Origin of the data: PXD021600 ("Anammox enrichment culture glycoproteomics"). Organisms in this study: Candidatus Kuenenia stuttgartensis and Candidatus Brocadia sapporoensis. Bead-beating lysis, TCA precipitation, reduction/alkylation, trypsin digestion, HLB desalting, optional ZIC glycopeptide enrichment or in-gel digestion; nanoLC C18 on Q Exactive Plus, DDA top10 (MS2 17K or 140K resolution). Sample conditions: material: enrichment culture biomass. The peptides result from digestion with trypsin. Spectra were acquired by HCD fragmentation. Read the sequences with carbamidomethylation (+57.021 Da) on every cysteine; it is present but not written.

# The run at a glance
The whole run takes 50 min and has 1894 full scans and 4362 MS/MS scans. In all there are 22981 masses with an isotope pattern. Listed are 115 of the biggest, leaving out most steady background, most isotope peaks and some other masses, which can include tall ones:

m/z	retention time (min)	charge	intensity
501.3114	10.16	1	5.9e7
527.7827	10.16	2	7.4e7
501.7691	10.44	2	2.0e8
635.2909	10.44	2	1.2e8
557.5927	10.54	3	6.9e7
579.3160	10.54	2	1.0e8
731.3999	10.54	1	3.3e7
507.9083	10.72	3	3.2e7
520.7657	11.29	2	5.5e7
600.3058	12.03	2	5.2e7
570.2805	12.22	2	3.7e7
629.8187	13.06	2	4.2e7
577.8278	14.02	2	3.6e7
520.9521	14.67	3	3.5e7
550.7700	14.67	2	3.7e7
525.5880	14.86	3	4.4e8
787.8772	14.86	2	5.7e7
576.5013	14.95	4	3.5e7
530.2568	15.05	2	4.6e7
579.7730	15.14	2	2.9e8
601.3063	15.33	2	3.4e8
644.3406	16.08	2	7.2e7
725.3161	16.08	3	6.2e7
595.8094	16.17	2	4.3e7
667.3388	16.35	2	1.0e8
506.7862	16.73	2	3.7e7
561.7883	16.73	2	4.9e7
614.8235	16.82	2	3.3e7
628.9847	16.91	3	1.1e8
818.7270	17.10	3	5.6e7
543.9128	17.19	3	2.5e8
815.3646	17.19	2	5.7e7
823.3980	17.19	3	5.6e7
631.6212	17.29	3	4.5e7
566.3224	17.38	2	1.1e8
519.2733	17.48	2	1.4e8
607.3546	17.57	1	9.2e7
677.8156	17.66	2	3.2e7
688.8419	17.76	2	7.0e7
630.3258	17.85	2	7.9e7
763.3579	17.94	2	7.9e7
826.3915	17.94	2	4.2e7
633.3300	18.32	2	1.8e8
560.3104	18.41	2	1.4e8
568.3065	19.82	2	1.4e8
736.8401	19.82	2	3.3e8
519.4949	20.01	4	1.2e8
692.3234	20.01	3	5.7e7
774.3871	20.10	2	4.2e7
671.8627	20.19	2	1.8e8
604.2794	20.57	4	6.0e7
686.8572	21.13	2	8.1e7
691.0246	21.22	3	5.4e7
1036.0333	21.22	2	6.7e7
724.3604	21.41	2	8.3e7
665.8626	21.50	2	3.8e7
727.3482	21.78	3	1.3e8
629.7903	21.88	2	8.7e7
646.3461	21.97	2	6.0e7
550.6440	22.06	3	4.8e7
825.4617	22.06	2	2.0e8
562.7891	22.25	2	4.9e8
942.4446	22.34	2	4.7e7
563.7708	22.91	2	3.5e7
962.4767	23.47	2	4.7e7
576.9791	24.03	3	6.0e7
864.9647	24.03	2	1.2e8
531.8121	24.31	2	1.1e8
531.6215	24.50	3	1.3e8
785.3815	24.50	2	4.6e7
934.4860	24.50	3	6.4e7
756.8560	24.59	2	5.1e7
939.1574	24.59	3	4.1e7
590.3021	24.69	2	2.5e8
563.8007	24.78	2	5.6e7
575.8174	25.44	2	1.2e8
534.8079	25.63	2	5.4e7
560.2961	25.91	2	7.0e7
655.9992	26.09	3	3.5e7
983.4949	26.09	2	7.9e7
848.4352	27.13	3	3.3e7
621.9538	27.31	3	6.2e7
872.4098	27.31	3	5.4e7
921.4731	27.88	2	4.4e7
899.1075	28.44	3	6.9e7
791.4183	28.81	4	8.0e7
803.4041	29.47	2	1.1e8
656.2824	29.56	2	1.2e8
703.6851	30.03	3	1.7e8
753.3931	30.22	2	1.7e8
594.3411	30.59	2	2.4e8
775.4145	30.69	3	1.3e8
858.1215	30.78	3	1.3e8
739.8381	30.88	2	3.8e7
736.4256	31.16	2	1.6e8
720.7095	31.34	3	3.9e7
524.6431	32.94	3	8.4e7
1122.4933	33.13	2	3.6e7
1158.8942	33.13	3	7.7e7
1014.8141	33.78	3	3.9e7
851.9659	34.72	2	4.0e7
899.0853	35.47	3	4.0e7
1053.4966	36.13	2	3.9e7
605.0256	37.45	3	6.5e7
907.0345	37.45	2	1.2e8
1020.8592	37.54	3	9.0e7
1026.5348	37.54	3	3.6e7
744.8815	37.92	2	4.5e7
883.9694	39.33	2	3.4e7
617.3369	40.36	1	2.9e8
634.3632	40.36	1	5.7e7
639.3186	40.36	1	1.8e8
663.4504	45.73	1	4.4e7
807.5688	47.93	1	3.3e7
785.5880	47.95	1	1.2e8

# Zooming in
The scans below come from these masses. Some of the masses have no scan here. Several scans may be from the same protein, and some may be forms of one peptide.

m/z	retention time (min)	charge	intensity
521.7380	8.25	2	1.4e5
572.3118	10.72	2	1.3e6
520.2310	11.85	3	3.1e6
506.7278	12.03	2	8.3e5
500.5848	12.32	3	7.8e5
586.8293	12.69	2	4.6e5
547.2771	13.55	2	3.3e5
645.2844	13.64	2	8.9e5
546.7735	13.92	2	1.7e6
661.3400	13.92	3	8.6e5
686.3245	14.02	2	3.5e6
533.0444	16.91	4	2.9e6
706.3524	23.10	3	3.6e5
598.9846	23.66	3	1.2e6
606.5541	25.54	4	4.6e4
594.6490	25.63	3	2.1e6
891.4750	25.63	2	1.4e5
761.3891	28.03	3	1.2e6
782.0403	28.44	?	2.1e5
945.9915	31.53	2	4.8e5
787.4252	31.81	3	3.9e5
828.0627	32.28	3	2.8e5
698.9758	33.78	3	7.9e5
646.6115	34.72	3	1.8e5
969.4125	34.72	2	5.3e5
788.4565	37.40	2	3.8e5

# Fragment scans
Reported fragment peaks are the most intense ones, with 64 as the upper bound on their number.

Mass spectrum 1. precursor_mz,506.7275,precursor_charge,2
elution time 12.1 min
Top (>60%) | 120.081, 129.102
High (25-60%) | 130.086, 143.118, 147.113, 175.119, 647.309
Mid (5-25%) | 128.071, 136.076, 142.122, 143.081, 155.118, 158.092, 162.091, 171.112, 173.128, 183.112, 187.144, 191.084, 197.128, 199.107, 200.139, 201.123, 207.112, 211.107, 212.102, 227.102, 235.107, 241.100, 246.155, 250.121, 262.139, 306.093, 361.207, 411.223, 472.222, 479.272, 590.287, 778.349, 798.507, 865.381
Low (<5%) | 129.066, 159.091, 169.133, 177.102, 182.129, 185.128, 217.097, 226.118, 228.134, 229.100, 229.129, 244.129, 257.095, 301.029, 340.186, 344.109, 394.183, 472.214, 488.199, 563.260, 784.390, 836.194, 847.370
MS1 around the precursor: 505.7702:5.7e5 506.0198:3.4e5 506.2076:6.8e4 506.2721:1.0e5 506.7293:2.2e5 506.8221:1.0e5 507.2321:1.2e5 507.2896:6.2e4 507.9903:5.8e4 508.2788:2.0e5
ID: FSMGTNEAR
Confidence: very strong
From: Sulfatase-modifying factor enzyme-like domain-containing protein (KSMBR1_3787, A0A2C9CKT8, Kuenenia stuttgartiensis)
Peak annotations: immonium F = 120.08 | y1-NH3 = 158.09 | y1 = 175.12 | a2 = 207.11 | b2-H2O = 217.10 | y2-NH3 = 229.13 | b2 = 235.11 | y2 = 246.16 | y4-NH3 = 472.21 | y5 = 590.29 | y6 = 647.31 | y7 = 778.35 | y8-H2O = 847.37 | y8 = 865.38

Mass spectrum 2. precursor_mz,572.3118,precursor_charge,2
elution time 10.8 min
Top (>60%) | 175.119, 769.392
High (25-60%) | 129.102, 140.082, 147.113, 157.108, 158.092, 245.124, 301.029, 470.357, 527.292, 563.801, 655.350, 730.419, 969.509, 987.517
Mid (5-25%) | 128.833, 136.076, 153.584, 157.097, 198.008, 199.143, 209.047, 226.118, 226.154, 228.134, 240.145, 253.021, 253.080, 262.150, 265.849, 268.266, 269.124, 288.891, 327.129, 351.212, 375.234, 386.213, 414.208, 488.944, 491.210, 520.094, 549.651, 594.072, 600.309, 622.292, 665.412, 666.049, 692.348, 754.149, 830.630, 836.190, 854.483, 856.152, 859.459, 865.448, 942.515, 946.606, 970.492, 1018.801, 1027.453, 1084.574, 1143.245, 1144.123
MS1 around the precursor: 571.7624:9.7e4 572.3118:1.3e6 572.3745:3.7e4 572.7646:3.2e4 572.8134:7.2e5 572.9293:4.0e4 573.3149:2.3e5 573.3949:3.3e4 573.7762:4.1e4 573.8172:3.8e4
ID: RQELQNISR
Confidence: very strong
From: Small ribosomal subunit protein uS13 (rpsM, Q1Q172, Kuenenia stuttgartiensis)
Peak annotations: y1-H2O = 157.11 | y1-NH3 = 158.09 | y1 = 175.12 | internal-NI = 228.13 | y2-NH3 = 245.12 | y2 = 262.15 | y3 = 375.23 | a3 = 386.21 | b3 = 414.21 | b4 = 527.29 | p-NH3^2 = 563.80 | y5-NH3 = 600.31 | b5 = 655.35 | y6 = 730.42 | b6 = 769.39 | y7 = 859.46 | b7-NH3 = 865.45 | b8 = 969.51 | y8-NH3 = 970.49 | y8 = 987.52

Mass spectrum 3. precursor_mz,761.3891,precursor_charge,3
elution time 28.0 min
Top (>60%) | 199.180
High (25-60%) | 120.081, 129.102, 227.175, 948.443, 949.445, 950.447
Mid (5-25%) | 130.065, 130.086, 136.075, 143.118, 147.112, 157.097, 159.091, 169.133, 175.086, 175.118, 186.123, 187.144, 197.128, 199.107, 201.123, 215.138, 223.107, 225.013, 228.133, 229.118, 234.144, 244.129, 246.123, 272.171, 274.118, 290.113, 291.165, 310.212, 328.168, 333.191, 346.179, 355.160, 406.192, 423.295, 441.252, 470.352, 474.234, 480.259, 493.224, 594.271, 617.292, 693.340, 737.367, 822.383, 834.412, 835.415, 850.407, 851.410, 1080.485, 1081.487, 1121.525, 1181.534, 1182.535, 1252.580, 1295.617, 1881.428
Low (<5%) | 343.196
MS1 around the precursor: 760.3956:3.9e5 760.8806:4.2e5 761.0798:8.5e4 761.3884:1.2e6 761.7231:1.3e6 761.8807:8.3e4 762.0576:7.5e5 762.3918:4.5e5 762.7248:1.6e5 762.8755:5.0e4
ID: IIDGFGKPVSFADIEVTSN[Deamidated]GSK
Confidence: strong
From: Carboxypeptidase regulatory-like domain-containing protein (KsCSTR_22620, Q1Q3D6, Kuenenia stuttgartiensis)
Peak annotations: immonium F = 120.08 | y1-H2O = 129.10 | y1-NH3 = 130.09 | y1 = 147.11 | a2 = 199.18 | b2 = 227.18 | y2 = 234.14 | y3 = 291.17 | internal-FGK = 333.19 | y4 = 406.19 | y5 = 493.22 | y6 = 594.27 | internal-PVSFAD = 617.29 | y7 = 693.34 | y8 = 822.38 | y11 = 1121.53

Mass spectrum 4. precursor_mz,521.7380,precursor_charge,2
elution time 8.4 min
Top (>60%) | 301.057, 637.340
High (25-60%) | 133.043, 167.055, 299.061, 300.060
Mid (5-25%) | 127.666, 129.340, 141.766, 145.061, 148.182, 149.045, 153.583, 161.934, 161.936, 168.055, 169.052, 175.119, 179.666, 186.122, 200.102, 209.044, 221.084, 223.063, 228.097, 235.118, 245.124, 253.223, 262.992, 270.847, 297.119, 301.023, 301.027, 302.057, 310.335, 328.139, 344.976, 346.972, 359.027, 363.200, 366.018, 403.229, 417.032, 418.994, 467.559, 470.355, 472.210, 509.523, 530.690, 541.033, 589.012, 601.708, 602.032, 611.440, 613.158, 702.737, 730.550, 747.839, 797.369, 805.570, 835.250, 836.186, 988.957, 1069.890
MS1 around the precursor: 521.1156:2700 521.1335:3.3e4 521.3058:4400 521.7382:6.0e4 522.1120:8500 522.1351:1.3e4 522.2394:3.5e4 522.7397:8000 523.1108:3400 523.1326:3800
ID: SGTCPHVER
Confidence: very strong
From: Uncharacterized protein (KsCSTR_28180, Q1Q0T5, Kuenenia stuttgartiensis)
Peak annotations: immonium C(cam) = 133.04 | b2 = 145.06 | y1 = 175.12 | b3-H2O = 228.10 | y3 = 403.23 | y5 = 637.34 | y6 = 797.37

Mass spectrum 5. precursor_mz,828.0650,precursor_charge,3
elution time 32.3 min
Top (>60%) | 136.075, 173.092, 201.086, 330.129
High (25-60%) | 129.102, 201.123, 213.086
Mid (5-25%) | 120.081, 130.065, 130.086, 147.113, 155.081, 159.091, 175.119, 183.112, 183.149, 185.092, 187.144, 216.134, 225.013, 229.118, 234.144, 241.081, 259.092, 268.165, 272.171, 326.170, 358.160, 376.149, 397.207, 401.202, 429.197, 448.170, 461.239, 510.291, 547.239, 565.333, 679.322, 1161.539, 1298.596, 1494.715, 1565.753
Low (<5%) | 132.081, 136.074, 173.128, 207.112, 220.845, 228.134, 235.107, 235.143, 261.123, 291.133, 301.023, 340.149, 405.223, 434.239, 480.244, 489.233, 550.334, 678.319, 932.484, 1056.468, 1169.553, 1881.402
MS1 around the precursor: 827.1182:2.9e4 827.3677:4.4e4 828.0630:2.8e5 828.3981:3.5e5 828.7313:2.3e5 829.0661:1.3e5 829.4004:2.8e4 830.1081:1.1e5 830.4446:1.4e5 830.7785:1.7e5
ID: AEEVYPDLPGLHYNMGWLYSK
Confidence: very strong
From: Sulfatase-modifying factor enzyme-like domain-containing protein (KSMBR1_3787, A0A2C9CKT8, Kuenenia stuttgartiensis)
Peak annotations: y1-H2O = 129.10 | y1-NH3 = 130.09 | immonium Y = 136.08 | y1 = 147.11 | internal-PG = 155.08 | immonium W = 159.09 | a2 = 173.09 | internal-PD-CO = 185.09 | b2 = 201.09 | internal-EV-CO = 201.12 | internal-PD = 213.09 | y2-H2O = 216.13 | internal-EV = 229.12 | y2 = 234.14 | internal-EE-H2O = 241.08 | internal-EE = 259.09 | internal-YP = 261.12 | internal-LPG = 268.17 | internal-PDL = 326.17 | b3 = 330.13 | internal-EEV-H2O = 340.15 | internal-EEV = 358.16 | internal-YPD = 376.15 | y3 = 397.21 | a4 = 401.20 | internal-PGLH = 405.22 | b4 = 429.20 | internal-PDLPG = 480.24 | internal-EVYP = 489.23 | y4 = 510.29 | y9 = 1161.54 | y10 = 1298.60 | y13 = 1565.75

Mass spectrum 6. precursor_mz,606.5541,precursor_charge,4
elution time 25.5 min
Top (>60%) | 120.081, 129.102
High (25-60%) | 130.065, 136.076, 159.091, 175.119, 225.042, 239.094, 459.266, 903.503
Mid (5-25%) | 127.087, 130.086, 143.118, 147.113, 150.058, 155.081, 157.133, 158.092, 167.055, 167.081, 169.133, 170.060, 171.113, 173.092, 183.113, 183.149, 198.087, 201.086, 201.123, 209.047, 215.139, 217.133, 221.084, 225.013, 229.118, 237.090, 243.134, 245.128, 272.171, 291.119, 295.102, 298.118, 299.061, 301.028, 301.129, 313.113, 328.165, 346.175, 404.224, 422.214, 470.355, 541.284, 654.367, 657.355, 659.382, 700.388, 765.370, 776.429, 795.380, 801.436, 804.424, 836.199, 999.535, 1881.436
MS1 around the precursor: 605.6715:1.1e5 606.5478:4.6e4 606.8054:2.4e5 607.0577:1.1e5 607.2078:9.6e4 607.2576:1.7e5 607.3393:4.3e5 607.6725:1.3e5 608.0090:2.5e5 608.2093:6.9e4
ID: GNHITWVNWQSTPTFIHAGTR
Confidence: strong
From: Uncharacterized protein (KsCSTR_17740, Q1Q277, Kuenenia stuttgartiensis)
Peak annotations: immonium F = 120.08 | y1-NH3 = 158.09 | immonium W = 159.09 | y1 = 175.12 | b3-H2O = 291.12 | internal-PTF-H2O = 328.17 | internal-PTF = 346.18 | y4 = 404.22 | b4 = 422.21 | y5 = 541.28 | y6 = 654.37 | y7 = 801.44 | y9 = 999.54

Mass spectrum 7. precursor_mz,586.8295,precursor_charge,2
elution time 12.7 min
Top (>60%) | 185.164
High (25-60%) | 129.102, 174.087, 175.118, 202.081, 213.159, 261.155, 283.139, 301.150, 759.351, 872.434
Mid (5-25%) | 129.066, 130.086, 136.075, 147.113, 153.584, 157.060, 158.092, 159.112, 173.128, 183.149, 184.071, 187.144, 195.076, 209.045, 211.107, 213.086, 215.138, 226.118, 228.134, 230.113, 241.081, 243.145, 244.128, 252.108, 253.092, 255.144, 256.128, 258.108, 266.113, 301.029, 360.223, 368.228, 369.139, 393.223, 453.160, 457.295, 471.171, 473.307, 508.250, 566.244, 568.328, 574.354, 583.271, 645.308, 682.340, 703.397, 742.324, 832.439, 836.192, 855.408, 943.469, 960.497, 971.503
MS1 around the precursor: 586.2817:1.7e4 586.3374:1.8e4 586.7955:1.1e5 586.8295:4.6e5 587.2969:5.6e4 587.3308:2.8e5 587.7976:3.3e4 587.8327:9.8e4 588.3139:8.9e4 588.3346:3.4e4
ID: IVQEETLVNK
Confidence: very strong
From: Cytochrome c-552/4 domain-containing protein (hao_1, A0A2C9CFB6, Kuenenia stuttgartiensis)
Peak annotations: y1-H2O = 129.10 | y1-NH3 = 130.09 | y1 = 147.11 | a2 = 185.16 | b2 = 213.16 | y2-H2O = 243.15 | y2-NH3 = 244.13 | y2 = 261.16 | y3 = 360.22 | y4 = 473.31 | y5 = 574.35 | b6-H2O = 682.34 | y6 = 703.40 | y7 = 832.44 | y8-NH3 = 943.47 | y8 = 960.50

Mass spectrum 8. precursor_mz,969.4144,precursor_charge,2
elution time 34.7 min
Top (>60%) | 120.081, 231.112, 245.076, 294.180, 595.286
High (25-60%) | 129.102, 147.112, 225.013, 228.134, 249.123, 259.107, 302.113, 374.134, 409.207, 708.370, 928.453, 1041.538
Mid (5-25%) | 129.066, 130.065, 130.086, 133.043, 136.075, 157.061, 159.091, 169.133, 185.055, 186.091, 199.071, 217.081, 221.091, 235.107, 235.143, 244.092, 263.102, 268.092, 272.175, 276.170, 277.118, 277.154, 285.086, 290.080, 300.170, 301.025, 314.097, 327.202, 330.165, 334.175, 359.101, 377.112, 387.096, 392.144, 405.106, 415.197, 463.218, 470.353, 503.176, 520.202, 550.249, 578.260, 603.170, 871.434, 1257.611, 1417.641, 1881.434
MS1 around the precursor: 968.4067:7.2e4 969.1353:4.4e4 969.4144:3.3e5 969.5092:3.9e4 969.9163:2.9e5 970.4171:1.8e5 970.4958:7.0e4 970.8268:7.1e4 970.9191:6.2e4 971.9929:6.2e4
ID: EFDECSEIGYIWDFK
Confidence: very strong
From: Uncharacterized protein (KsCSTR_28180, Q1Q0T5, Kuenenia stuttgartiensis)
Peak annotations: immonium F = 120.08 | y1-H2O = 129.10 | y1-NH3 = 130.09 | immonium C(cam) = 133.04 | immonium Y = 136.08 | y1 = 147.11 | immonium W = 159.09 | internal-SE-H2O = 199.07 | internal-SE = 217.08 | internal-GY = 221.09 | internal-FD-CO = 235.11 | internal-DE = 245.08 | a2 = 249.12 | b2-H2O = 259.11 | internal-FD = 263.10 | internal-IW-CO = 272.18 | y2-H2O = 276.17 | b2 = 277.12 | y2-NH3 = 277.15 | internal-EC = 290.08 | y2 = 294.18 | internal-IW = 300.17 | internal-WD = 302.11 | internal-SEI = 330.17 | internal-IGY = 334.18 | internal-ECS-H2O = 359.10 | b3-H2O = 374.13 | internal-ECS = 377.11 | internal-DEC-H2O = 387.10 | b3 = 392.14 | internal-DEC = 405.11 | y3 = 409.21 | internal-IWD = 415.20 | internal-EIGY = 463.22 | b4-H2O = 503.18 | y4-NH3 = 578.26 | y4 = 595.29 | y5 = 708.37 | y6 = 871.43 | y7 = 928.45 | y8 = 1041.54 | y10 = 1257.61 | y11 = 1417.64

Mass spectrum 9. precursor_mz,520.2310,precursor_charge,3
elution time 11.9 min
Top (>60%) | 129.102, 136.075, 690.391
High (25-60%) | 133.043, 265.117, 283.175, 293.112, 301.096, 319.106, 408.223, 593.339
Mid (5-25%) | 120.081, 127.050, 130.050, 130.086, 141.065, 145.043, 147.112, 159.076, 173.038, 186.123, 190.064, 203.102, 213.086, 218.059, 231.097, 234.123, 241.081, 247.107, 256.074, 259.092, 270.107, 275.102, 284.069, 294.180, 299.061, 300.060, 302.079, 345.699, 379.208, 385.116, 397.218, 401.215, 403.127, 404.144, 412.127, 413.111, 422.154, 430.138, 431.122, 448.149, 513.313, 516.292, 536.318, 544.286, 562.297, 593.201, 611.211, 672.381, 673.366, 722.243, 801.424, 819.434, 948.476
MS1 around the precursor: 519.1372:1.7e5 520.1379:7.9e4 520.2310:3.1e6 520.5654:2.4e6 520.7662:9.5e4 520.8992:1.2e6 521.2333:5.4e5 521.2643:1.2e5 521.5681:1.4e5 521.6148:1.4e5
ID: CGTEYEEPGKNFK
Confidence: very strong
From: Uncharacterized protein (KsCSTR_28180, Q1Q0T5, Kuenenia stuttgartiensis)
Peak annotations: immonium F = 120.08 | y1-H2O = 129.10 | y1-NH3 = 130.09 | a1 = 133.04 | immonium Y = 136.08 | internal-GT-H2O = 141.07 | y1 = 147.11 | internal-GT = 159.08 | internal-GK = 186.12 | a2 = 190.06 | internal-TE-CO = 203.10 | internal-TE-H2O = 213.09 | b2 = 218.06 | internal-TE = 231.10 | internal-EE-H2O = 241.08 | internal-EE = 259.09 | internal-EY-CO = 265.12 | internal-EY-H2O = 275.10 | internal-PGK = 283.18 | internal-EY = 293.11 | y2 = 294.18 | b3-H2O = 301.10 | b3 = 319.11 | y6^2 = 345.70 | internal-PGKN = 397.22 | y7-H2O^2 = 401.22 | internal-EYE-H2O = 404.14 | y3 = 408.22 | internal-EYE = 422.15 | b4-H2O = 430.14 | b4 = 448.15 | y4 = 536.32 | internal-PGKNF = 544.29 | b5-H2O = 593.20 | y5 = 593.34 | b5 = 611.21 | y6-NH3 = 673.37 | y6 = 690.39 | b6-H2O = 722.24 | y7-H2O = 801.42 | y7 = 819.43 | y8 = 948.48

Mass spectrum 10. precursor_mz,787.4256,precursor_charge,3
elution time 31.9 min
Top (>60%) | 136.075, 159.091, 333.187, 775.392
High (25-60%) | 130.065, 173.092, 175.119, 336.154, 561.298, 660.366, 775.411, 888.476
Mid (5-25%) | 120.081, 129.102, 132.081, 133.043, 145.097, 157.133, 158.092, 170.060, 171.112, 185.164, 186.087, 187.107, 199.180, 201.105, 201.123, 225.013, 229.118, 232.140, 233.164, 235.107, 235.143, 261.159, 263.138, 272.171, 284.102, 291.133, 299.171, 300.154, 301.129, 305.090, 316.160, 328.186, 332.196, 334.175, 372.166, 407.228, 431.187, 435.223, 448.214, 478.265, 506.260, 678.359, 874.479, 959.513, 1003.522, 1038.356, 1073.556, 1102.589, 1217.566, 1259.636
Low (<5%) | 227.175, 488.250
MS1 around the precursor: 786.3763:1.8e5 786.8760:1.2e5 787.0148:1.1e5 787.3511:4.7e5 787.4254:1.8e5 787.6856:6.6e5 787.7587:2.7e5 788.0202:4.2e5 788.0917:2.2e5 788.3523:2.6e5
ID: IFALAGSVNNTGLVEVPMGTTLR
Confidence: strong
From: Similar to nuoF subunit of the NADH:ubiquinone oxidoreductase (nuoF, Q1PYY3, Kuenenia stuttgartiensis)
Peak annotations: immonium F = 120.08 | y1-NH3 = 158.09 | y1 = 175.12 | a2 = 233.16 | b2 = 261.16 | b3 = 332.20 | b7 = 660.37 | y6 = 678.36 | y7 = 775.41 | y8 = 874.48 | y9 = 1003.52 | y10 = 1102.59
Apparently also in the isolation window: TAYVACSGCMWNAIDVIDTGR [z=3] - b2 = 173.09 | y2 = 232.14 | y3 = 333.19 | b3 = 336.15 | b4 = 435.22 | y4 = 448.21 | b5 = 506.26 | y5 = 561.30 | y7 = 775.39 | y8 = 888.48 | y9 = 959.51 | y10 = 1073.56 | y11 = 1259.64

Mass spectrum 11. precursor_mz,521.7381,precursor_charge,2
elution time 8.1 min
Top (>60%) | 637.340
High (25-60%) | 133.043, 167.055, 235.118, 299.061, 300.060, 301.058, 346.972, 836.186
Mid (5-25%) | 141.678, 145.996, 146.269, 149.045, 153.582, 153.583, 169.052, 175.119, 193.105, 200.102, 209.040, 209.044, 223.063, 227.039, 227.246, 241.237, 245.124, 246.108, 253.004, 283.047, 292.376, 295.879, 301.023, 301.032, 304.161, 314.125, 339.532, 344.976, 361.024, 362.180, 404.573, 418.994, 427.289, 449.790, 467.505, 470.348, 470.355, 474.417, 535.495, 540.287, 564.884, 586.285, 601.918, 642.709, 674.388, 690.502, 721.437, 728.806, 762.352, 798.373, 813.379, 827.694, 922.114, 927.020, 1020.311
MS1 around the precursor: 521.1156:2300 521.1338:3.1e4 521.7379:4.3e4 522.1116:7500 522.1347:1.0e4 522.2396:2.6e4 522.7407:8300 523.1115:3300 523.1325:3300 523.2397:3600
ID: SGTCPHVER
Confidence: very strong
From: Uncharacterized protein (KsCSTR_28180, Q1Q0T5, Kuenenia stuttgartiensis)
Peak annotations: immonium C(cam) = 133.04 | y1 = 175.12 | b3 = 246.11 | y2 = 304.16 | y4 = 540.29 | y5 = 637.34

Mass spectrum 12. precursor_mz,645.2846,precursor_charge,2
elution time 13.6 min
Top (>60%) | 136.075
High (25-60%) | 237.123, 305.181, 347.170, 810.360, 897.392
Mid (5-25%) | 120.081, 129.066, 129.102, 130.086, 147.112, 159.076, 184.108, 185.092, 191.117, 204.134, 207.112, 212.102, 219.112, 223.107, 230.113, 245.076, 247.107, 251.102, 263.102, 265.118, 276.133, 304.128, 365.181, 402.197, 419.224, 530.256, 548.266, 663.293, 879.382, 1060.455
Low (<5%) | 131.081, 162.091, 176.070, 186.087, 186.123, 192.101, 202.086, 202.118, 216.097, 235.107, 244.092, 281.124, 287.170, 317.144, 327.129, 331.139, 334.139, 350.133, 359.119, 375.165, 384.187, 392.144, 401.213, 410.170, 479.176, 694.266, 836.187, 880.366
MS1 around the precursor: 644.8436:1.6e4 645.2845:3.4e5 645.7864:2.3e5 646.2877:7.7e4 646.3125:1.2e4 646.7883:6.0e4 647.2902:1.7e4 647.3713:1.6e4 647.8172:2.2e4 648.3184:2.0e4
ID: AGTYSFDENTGK
Confidence: very strong
From: Protein YceI (yceI, Q1Q1G0, Kuenenia stuttgartiensis)
Peak annotations: immonium F = 120.08 | b2 = 129.07 | y1-H2O = 129.10 | y1-NH3 = 130.09 | internal-GT-CO = 131.08 | immonium Y = 136.08 | y1 = 147.11 | internal-GT = 159.08 | y2-H2O = 186.12 | a3 = 202.12 | y2 = 204.13 | internal-SF-CO = 207.11 | b3-H2O = 212.10 | internal-NT = 216.10 | internal-YS-CO = 223.11 | b3 = 230.11 | internal-SF = 235.11 | internal-TY-CO = 237.12 | internal-EN = 244.09 | internal-DE = 245.08 | internal-TY-H2O = 247.11 | internal-YS = 251.10 | internal-FD = 263.10 | internal-TY = 265.12 | y3-H2O = 287.17 | y3 = 305.18 | internal-SFD = 350.13 | internal-DEN = 359.12 | b4-H2O = 375.17 | internal-FDE = 392.14 | y4-H2O = 401.21 | y4-NH3 = 402.20 | y4 = 419.22 | internal-SFDE = 479.18 | y5-H2O = 530.26 | y5 = 548.27 | y6 = 663.29 | y7 = 810.36 | y8-H2O = 879.38 | y8-NH3 = 880.37 | y8 = 897.39 | y9 = 1060.46

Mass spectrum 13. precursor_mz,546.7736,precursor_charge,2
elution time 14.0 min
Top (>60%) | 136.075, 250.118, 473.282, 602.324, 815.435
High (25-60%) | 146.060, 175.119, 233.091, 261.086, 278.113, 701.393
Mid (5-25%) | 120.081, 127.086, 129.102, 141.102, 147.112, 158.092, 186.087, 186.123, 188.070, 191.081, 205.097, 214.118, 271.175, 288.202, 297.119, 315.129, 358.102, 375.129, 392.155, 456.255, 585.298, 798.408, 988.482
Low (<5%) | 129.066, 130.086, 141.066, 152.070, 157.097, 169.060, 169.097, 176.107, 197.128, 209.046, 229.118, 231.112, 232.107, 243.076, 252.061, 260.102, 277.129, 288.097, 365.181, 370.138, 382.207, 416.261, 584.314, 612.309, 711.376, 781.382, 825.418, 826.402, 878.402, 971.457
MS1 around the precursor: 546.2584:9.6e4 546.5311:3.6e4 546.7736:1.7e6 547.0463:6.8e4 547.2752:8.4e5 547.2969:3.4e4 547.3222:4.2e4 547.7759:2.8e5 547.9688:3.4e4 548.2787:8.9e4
ID: NYNVEGQLR
Confidence: very strong
From: Small ribosomal subunit protein uS13 (rpsM, Q1Q172, Kuenenia stuttgartiensis)
Peak annotations: immonium Y = 136.08 | y1-NH3 = 158.09 | y1 = 175.12 | internal-GQ = 186.09 | internal-NV-CO = 186.12 | internal-NV = 214.12 | internal-VE = 229.12 | a2 = 250.12 | b2-H2O = 260.10 | b2-NH3 = 261.09 | y2-NH3 = 271.18 | b2 = 278.11 | y2 = 288.20 | internal-EGQ-H2O = 297.12 | internal-EGQ = 315.13 | b3-NH3 = 375.13 | b3 = 392.16 | y3 = 416.26 | y4-NH3 = 456.26 | y4 = 473.28 | y5-H2O = 584.31 | y5-NH3 = 585.30 | y5 = 602.32 | y6 = 701.39 | y7-NH3 = 798.41 | y7 = 815.44

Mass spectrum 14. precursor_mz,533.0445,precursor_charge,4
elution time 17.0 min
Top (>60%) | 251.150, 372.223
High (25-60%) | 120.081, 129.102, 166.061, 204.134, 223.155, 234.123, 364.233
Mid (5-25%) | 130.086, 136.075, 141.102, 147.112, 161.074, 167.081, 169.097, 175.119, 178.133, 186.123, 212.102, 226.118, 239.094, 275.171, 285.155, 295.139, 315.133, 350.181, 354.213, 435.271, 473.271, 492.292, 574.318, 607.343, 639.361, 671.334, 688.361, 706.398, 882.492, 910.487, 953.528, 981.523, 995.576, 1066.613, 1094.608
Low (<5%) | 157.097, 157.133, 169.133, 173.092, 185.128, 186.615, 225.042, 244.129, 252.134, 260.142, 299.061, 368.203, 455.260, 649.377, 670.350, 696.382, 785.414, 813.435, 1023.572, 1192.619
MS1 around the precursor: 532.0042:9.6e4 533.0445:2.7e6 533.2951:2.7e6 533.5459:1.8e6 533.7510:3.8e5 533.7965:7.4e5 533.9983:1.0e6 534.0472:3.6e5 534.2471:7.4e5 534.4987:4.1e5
ID: IHIAGFGPNRPIAPNTTPAGK
Confidence: very strong
From: Flagellar motor rotation protein MotB (MotB, Q1PZJ0, Kuenenia stuttgartiensis)
Peak annotations: immonium F = 120.08 | y1-H2O = 129.10 | y1-NH3 = 130.09 | internal-AP-CO = 141.10 | y1 = 147.11 | internal-IA-CO = 157.13 | internal-AP = 169.10 | internal-IA = 185.13 | y2-H2O = 186.12 | y4^2 = 186.62 | y2 = 204.13 | internal-PN = 212.10 | a2 = 223.16 | internal-PAG = 226.12 | b2 = 251.15 | y3 = 275.17 | y4-H2O = 354.21 | b3 = 364.23 | internal-PNR = 368.20 | y4 = 372.22 | b4 = 435.27 | y5-H2O = 455.26 | y5 = 473.27 | b5 = 492.29 | y6 = 574.32 | b6 = 639.36 | internal-PNRPIA = 649.38 | y7-H2O = 670.35 | y7-NH3 = 671.33 | y7 = 688.36 | b7 = 696.38 | y8 = 785.41

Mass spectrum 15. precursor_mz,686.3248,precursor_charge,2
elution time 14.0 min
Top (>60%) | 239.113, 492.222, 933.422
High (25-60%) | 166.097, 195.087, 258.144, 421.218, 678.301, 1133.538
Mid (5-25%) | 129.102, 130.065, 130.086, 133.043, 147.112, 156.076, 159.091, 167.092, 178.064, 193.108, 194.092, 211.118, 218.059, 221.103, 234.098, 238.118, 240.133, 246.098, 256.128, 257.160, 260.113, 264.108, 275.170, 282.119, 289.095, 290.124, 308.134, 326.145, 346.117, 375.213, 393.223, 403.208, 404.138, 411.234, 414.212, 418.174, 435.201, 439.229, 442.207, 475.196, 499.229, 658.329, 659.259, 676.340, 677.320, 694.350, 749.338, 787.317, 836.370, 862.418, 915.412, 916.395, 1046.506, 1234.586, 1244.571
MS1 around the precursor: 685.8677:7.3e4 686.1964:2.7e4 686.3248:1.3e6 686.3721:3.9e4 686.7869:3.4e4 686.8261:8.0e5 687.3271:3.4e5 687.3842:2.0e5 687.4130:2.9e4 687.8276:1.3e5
ID: HTSLPSAWGCQK
Confidence: very strong
From: Uncharacterized protein (KsCSTR_28180, Q1Q0T5, Kuenenia stuttgartiensis)
Peak annotations: y1-H2O = 129.10 | y1-NH3 = 130.09 | immonium C(cam) = 133.04 | y1 = 147.11 | immonium W = 159.09 | a2 = 211.12 | internal-GC = 218.06 | b2-H2O = 221.10 | internal-PSA-H2O = 238.12 | b2 = 239.11 | internal-PSA = 256.13 | y2-H2O = 257.16 | y2-NH3 = 258.14 | y2 = 275.17 | internal-CQ = 289.10 | b3-H2O = 308.13 | b3 = 326.15 | internal-GCQ = 346.12 | internal-WGC = 404.14 | a4 = 411.23 | y3-NH3 = 418.17 | b4-H2O = 421.22 | y3 = 435.20 | b4 = 439.23 | internal-PSAW = 442.21 | y4-NH3 = 475.20 | y4 = 492.22 | internal-PSAWG = 499.23 | internal-PSAWGC = 659.26 | b7-H2O = 676.34 | p-H2O^2 = 677.32 | y5 = 678.30 | b7 = 694.35 | y6 = 749.34 | y7 = 836.37 | b8-H2O = 862.42 | y8-H2O = 915.41 | y8-NH3 = 916.40 | y8 = 933.42 | y9 = 1046.51 | y10 = 1133.54 | y11 = 1234.59

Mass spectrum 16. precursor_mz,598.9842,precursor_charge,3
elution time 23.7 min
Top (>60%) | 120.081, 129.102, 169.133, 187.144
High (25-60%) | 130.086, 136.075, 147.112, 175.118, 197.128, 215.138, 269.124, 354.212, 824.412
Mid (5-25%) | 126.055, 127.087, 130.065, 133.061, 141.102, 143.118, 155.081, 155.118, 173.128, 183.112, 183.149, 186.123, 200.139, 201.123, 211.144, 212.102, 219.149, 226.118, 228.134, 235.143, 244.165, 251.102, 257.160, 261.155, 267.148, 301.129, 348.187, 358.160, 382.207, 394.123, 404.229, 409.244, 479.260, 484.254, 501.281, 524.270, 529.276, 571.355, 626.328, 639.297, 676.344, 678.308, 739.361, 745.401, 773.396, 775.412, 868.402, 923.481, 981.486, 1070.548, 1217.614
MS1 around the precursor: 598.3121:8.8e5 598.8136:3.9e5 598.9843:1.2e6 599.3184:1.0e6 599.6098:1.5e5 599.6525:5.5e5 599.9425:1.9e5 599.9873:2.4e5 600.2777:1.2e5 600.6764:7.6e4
ID: VPPGGGLFFVGKDDYVK
Confidence: very strong
From: Carboxypeptidase regulatory-like domain-containing protein (KsCSTR_22620, Q1Q3D6, Kuenenia stuttgartiensis)
Peak annotations: immonium F = 120.08 | y1-H2O = 129.10 | y1-NH3 = 130.09 | immonium Y = 136.08 | y1 = 147.11 | a2 = 169.13 | b2 = 197.13 | internal-PGG = 212.10 | internal-GGL = 228.13 | internal-PGGG = 269.12 | internal-PGGGL = 382.21 | internal-DDY = 394.12 | y3 = 409.24 | internal-PPGGGL = 479.26 | y4 = 524.27 | internal-PGGGLF = 529.28 | y5 = 639.30 | y7 = 824.41 | y8 = 923.48 | y9 = 1070.55 | y10 = 1217.61

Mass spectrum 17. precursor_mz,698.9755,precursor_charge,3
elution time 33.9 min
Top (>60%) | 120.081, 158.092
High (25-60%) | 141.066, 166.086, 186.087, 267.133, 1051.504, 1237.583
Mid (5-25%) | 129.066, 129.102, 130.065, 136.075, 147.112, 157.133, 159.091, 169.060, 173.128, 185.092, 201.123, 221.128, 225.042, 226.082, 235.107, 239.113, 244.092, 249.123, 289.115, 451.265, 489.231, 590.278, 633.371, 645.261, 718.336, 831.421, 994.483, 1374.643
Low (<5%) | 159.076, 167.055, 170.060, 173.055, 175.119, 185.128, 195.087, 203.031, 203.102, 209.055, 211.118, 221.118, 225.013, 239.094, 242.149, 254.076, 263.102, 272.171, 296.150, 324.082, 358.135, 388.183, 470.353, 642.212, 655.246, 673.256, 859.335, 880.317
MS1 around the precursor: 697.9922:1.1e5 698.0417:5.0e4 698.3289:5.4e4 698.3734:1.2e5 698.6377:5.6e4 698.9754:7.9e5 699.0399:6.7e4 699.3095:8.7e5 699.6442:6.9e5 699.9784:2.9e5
ID: unassigned

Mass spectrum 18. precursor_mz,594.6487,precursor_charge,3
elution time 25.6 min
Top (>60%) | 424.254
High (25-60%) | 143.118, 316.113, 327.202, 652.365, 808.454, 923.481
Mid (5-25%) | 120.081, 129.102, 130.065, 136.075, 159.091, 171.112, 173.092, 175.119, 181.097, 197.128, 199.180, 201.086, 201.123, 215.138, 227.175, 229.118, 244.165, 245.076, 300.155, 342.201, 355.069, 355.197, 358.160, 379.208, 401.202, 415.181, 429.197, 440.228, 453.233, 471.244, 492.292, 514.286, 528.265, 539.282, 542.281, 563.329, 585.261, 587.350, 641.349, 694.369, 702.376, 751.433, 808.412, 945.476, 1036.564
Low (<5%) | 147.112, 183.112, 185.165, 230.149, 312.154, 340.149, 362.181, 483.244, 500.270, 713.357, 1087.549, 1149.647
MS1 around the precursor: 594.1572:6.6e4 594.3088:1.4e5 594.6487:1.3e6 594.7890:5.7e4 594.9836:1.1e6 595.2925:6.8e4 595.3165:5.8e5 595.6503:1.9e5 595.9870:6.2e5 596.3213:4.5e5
ID: KSERPDLFNMAIGFR via the M+1 peak
Confidence: strong
From: Sulfatase-modifying factor enzyme-like domain-containing protein (KSMBR1_3787, A0A2C9CKT8, Kuenenia stuttgartiensis)
Peak annotations: immonium F = 120.08 | b3^2 = 173.09 | y1 = 175.12 | y3-NH3 = 362.18 | y3 = 379.21 | y4 = 492.29 | y5 = 563.33 | y6 = 694.37 | b6 = 713.36 | y7 = 808.41 | b9 = 1087.55

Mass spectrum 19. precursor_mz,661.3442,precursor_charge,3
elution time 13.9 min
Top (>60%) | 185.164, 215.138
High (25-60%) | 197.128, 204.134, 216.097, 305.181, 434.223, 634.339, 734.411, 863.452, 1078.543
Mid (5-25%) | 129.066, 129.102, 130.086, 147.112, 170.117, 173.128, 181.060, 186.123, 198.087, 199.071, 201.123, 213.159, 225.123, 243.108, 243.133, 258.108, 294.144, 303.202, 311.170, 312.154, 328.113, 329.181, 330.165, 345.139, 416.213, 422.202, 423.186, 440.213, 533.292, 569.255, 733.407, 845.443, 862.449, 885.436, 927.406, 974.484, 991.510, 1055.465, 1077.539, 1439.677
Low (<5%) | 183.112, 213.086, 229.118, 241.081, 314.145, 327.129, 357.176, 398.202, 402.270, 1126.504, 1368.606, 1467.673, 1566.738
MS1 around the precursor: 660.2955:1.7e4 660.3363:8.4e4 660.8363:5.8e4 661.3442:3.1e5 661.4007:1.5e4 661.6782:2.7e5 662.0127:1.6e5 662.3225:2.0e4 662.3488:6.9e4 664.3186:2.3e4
ID: IVGGGGGGRPEMAQAGGQVVGK
Confidence: weak
From: Alanine--tRNA ligase (alaS, Q1PYI8, Kuenenia stuttgartiensis), if the peptide is right
Peak annotations: y1-H2O = 129.10 | y1-NH3 = 130.09 | y1 = 147.11 | a2 = 185.16 | y2-H2O = 186.12 | y2 = 204.13 | b2 = 213.16 | y3 = 303.20 | y4 = 402.27 | y20^2 = 885.44 | p^2 = 991.51
Apparently also in the isolation window: ELSQEVTVETGK [z=2] - b2 = 243.13 | y3 = 305.18 | b3 = 330.17 | y4 = 434.22 | y5 = 533.29 | y6 = 634.34 | y7 = 733.41 | y8 = 862.45 | y10 = 1077.54

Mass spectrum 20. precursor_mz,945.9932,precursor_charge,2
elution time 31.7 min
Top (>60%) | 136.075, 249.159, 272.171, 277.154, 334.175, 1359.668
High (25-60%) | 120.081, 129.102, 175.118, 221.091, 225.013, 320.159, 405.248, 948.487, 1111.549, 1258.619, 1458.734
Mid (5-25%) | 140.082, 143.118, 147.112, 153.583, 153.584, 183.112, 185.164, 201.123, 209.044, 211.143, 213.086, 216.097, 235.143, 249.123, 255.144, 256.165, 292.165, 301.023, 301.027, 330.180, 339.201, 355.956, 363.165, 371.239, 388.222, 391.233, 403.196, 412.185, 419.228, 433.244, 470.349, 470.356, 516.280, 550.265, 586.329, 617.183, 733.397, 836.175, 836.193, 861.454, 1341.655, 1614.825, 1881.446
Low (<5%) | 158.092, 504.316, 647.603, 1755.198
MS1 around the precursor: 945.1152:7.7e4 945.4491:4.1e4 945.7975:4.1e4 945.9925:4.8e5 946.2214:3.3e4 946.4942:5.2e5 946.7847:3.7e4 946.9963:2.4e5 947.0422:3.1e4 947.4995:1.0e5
ID: IYGVVTFYSQFSQVPR
Confidence: very strong
From: Similar to nuoE subunit of the NADH:ubiquinone oxidoreductase (nuoE, Q1PYY2, Kuenenia stuttgartiensis)
Peak annotations: immonium F = 120.08 | immonium Y = 136.08 | y1-NH3 = 158.09 | y1 = 175.12 | internal-VT-H2O = 183.11 | internal-VT = 201.12 | internal-SQ = 216.10 | internal-YG = 221.09 | internal-TF = 249.12 | a2 = 249.16 | y2-NH3 = 255.14 | internal-GVV = 256.17 | y2 = 272.17 | b2 = 277.15 | internal-YGV = 320.16 | b3 = 334.18 | internal-SQF = 363.17 | y3 = 371.24 | a4 = 405.25 | internal-TFY = 412.19 | internal-YGVV = 419.23 | b4 = 433.24 | y5 = 586.33 | y6 = 733.40 | y7 = 861.45 | y8 = 948.49 | y9 = 1111.55 | y10 = 1258.62 | y11-H2O = 1341.66 | y11 = 1359.67 | y12 = 1458.73 | y14 = 1614.83

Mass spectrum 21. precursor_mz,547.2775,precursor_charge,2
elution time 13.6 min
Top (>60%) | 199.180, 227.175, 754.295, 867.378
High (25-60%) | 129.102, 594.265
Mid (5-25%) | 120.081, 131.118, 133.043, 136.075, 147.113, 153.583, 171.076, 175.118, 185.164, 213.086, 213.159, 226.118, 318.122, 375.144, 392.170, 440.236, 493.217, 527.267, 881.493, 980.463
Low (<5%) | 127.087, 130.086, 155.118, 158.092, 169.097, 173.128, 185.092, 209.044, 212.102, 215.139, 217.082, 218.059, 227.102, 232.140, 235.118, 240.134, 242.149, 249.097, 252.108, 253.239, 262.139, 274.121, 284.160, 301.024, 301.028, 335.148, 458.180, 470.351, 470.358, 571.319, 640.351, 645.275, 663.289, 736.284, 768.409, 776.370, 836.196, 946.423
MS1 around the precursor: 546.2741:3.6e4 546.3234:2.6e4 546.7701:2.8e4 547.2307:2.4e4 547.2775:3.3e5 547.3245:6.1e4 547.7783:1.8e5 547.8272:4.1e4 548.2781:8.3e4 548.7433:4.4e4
ID: ILICTTGCR
Confidence: very strong
From: Similar to nuoF subunit of the NADH:ubiquinone oxidoreductase (nuoF, Q1PYY3, Kuenenia stuttgartiensis)
Peak annotations: immonium C(cam) = 133.04 | y1-NH3 = 158.09 | y1 = 175.12 | a2 = 199.18 | internal-GC = 218.06 | b2 = 227.18 | internal-IC = 274.12 | y2-NH3 = 318.12 | y2 = 335.15 | y3-NH3 = 375.14 | y3 = 392.17 | y4 = 493.22 | y5 = 594.27 | y6-H2O = 736.28 | y6 = 754.30 | y7 = 867.38 | y8 = 980.46

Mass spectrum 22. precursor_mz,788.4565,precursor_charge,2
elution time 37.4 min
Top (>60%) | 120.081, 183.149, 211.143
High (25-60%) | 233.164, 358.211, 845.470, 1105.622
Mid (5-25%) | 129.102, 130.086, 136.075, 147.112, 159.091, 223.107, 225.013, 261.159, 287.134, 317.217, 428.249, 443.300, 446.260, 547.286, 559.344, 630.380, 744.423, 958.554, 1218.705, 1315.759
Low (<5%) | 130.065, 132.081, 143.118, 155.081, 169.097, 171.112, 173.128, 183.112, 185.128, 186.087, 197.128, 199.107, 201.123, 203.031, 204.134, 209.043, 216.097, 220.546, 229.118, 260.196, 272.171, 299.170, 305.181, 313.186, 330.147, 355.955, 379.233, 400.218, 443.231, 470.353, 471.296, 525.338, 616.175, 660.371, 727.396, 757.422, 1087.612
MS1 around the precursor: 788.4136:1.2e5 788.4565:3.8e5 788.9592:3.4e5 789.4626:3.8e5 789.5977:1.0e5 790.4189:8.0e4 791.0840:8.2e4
ID: FIPLFITNAIEGLK
Confidence: very strong
From: dTDP-glucose 4,6-dehydratase (Rmlb, Q1Q3G8, Kuenenia stuttgartiensis)
Peak annotations: immonium F = 120.08 | y1-H2O = 129.10 | y1-NH3 = 130.09 | internal-GL-CO = 143.12 | y1 = 147.11 | internal-GL = 171.11 | internal-IP-CO = 183.15 | internal-AI = 185.13 | internal-NA = 186.09 | internal-IP = 211.14 | internal-TN = 216.10 | a2 = 233.16 | y2 = 260.20 | b2 = 261.16 | internal-TNA = 287.13 | internal-NAI = 299.17 | y3 = 317.22 | b3 = 358.21 | internal-ITNA = 400.22 | y4-H2O = 428.25 | a4 = 443.30 | y4 = 446.26 | b4 = 471.30 | y5 = 559.34 | y6 = 630.38 | y7-NH3 = 727.40 | y7 = 744.42 | y8 = 845.47 | y9 = 958.55 | y10-H2O = 1087.61 | y10 = 1105.62 | y11 = 1218.71 | y12 = 1315.76

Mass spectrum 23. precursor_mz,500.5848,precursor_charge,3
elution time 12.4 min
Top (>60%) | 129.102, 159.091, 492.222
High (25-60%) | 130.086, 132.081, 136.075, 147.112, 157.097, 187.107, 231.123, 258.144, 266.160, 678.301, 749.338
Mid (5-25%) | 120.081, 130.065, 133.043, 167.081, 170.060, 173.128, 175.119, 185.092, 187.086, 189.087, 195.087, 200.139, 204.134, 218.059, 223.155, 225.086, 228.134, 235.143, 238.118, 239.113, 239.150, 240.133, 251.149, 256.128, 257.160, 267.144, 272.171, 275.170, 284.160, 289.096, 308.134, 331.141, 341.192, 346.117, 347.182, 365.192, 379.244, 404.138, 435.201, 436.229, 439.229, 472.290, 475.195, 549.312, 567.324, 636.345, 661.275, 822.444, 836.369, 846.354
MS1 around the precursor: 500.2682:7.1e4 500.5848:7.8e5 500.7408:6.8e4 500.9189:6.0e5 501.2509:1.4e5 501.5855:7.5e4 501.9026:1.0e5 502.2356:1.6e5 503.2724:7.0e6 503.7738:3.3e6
Against scan 15, this peptide measures about 128.10 Da heavier. Recurring here: scan 15's y1, y2, y3, y4, y5, y6 and y7. Shifted by that mass: scan 15's b4 to 567.32 (b5 here), b7 to 822.44 (b8 here).
ID: KHTSLPSAWGCQK
Confidence: very strong
From: Uncharacterized protein (KsCSTR_28180, Q1Q0T5, Kuenenia stuttgartiensis)
Peak annotations: y1-H2O = 129.10 | y1-NH3 = 130.09 | immonium C(cam) = 133.04 | y1 = 147.11 | internal-PS-CO = 157.10 | immonium W = 159.09 | internal-PS-H2O = 167.08 | internal-PS = 185.09 | internal-TS = 189.09 | internal-GC = 218.06 | internal-PSA-H2O = 238.12 | internal-HT = 239.11 | internal-PSA = 256.13 | y2-H2O = 257.16 | y2-NH3 = 258.14 | b2 = 266.16 | y2 = 275.17 | internal-CQ = 289.10 | y5-NH3^2 = 331.14 | internal-GCQ = 346.12 | internal-WGC = 404.14 | y3 = 435.20 | b4-H2O = 436.23 | internal-HTSL = 439.23 | y4-NH3 = 475.20 | y4 = 492.22 | b5-H2O = 549.31 | b5 = 567.32 | y5-NH3 = 661.28 | y5 = 678.30 | y6 = 749.34 | b8 = 822.44 | y7 = 836.37

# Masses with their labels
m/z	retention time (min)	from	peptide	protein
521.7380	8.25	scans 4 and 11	SGTCPHVER	Uncharacterized protein (Q1Q0T5)
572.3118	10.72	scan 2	RQELQNISR	rpsM
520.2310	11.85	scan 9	CGTEYEEPGKNFK	Uncharacterized protein (Q1Q0T5)
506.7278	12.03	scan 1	FSMGTNEAR	Sulfatase-modifying factor enzyme-like domain-containing protein (A0A2C9CKT8)
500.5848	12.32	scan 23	KHTSLPSAWGCQK	Uncharacterized protein (Q1Q0T5)
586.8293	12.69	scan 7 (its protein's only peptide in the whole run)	IVQEETLVNK	Cytochrome c-552/4 domain-containing protein (A0A2C9CFB6) (rests on one peptide)
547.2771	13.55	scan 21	ILICTTGCR	nuoF
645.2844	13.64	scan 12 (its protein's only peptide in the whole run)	AGTYSFDENTGK	yceI (rests on one peptide)
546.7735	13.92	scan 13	NYNVEGQLR	rpsM
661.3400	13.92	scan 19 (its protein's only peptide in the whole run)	IVGGGGGGRPEMAQAGGQVVGK (uncertain)	alaS, if the peptide is right (rests on one peptide)
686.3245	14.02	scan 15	HTSLPSAWGCQK	Uncharacterized protein (Q1Q0T5)
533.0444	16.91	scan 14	IHIAGFGPNRPIAPNTTPAGK	MotB
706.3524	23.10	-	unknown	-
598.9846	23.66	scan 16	VPPGGGLFFVGKDDYVK	Carboxypeptidase regulatory-like domain-containing protein (Q1Q3D6)
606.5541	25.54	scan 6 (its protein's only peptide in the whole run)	GNHITWVNWQSTPTFIHAGTR	Uncharacterized protein (Q1Q277) (rests on one peptide)
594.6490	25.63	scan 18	KSERPDLFNMAIGFR via the M+1 peak	Sulfatase-modifying factor enzyme-like domain-containing protein (A0A2C9CKT8)
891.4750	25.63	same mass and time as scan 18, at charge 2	KSERPDLFNMAIGFR via the M+1 peak	Sulfatase-modifying factor enzyme-like domain-containing protein (A0A2C9CKT8)
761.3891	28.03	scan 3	IIDGFGKPVSFADIEVTSN[Deamidated]GSK	Carboxypeptidase regulatory-like domain-containing protein (Q1Q3D6)
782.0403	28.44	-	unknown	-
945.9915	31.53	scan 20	IYGVVTFYSQFSQVPR	nuoE
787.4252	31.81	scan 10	IFALAGSVNNTGLVEVPMGTTLR	nuoF
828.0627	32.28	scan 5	AEEVYPDLPGLHYNMGWLYSK	Sulfatase-modifying factor enzyme-like domain-containing protein (A0A2C9CKT8)
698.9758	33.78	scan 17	unknown	-
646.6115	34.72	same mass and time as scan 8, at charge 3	EFDECSEIGYIWDFK	Uncharacterized protein (Q1Q0T5)
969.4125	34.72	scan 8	EFDECSEIGYIWDFK	Uncharacterized protein (Q1Q0T5)
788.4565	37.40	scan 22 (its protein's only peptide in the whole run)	FIPLFITNAIEGLK	Rmlb (rests on one peptide)

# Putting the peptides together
- Scans 1, 5 and 18: 3 peptides of Sulfatase-modifying factor enzyme-like domain-containing protein (KSMBR1_3787, A0A2C9CKT8, Kuenenia stuttgartiensis). These scans cover residues 154-174, 250-258 and 453-467 of its 476 residues.
- Scans 2 and 13: 2 peptides of Small ribosomal subunit protein uS13 (rpsM, Q1Q172, Kuenenia stuttgartiensis). These scans cover residues 63-80 of its 127 residues.
- Scans 3 and 16: 2 peptides of Carboxypeptidase regulatory-like domain-containing protein (KsCSTR_22620, Q1Q3D6, Kuenenia stuttgartiensis). These scans cover residues 35-56 and 110-126 of its 245 residues.
- Scans 4, 8, 9, 11, 15 and 23: 5 peptides of Uncharacterized protein (KsCSTR_28180, Q1Q0T5, Kuenenia stuttgartiensis). These scans cover residues 49-63, 72-84, 130-142 and 173-181 of its 181 residues.
- Scans 10 and 21: 2 peptides of Similar to nuoF subunit of the NADH:ubiquinone oxidoreductase (nuoF, Q1PYY3, Kuenenia stuttgartiensis). These scans cover residues 31-39 and 373-395 of its 552 residues.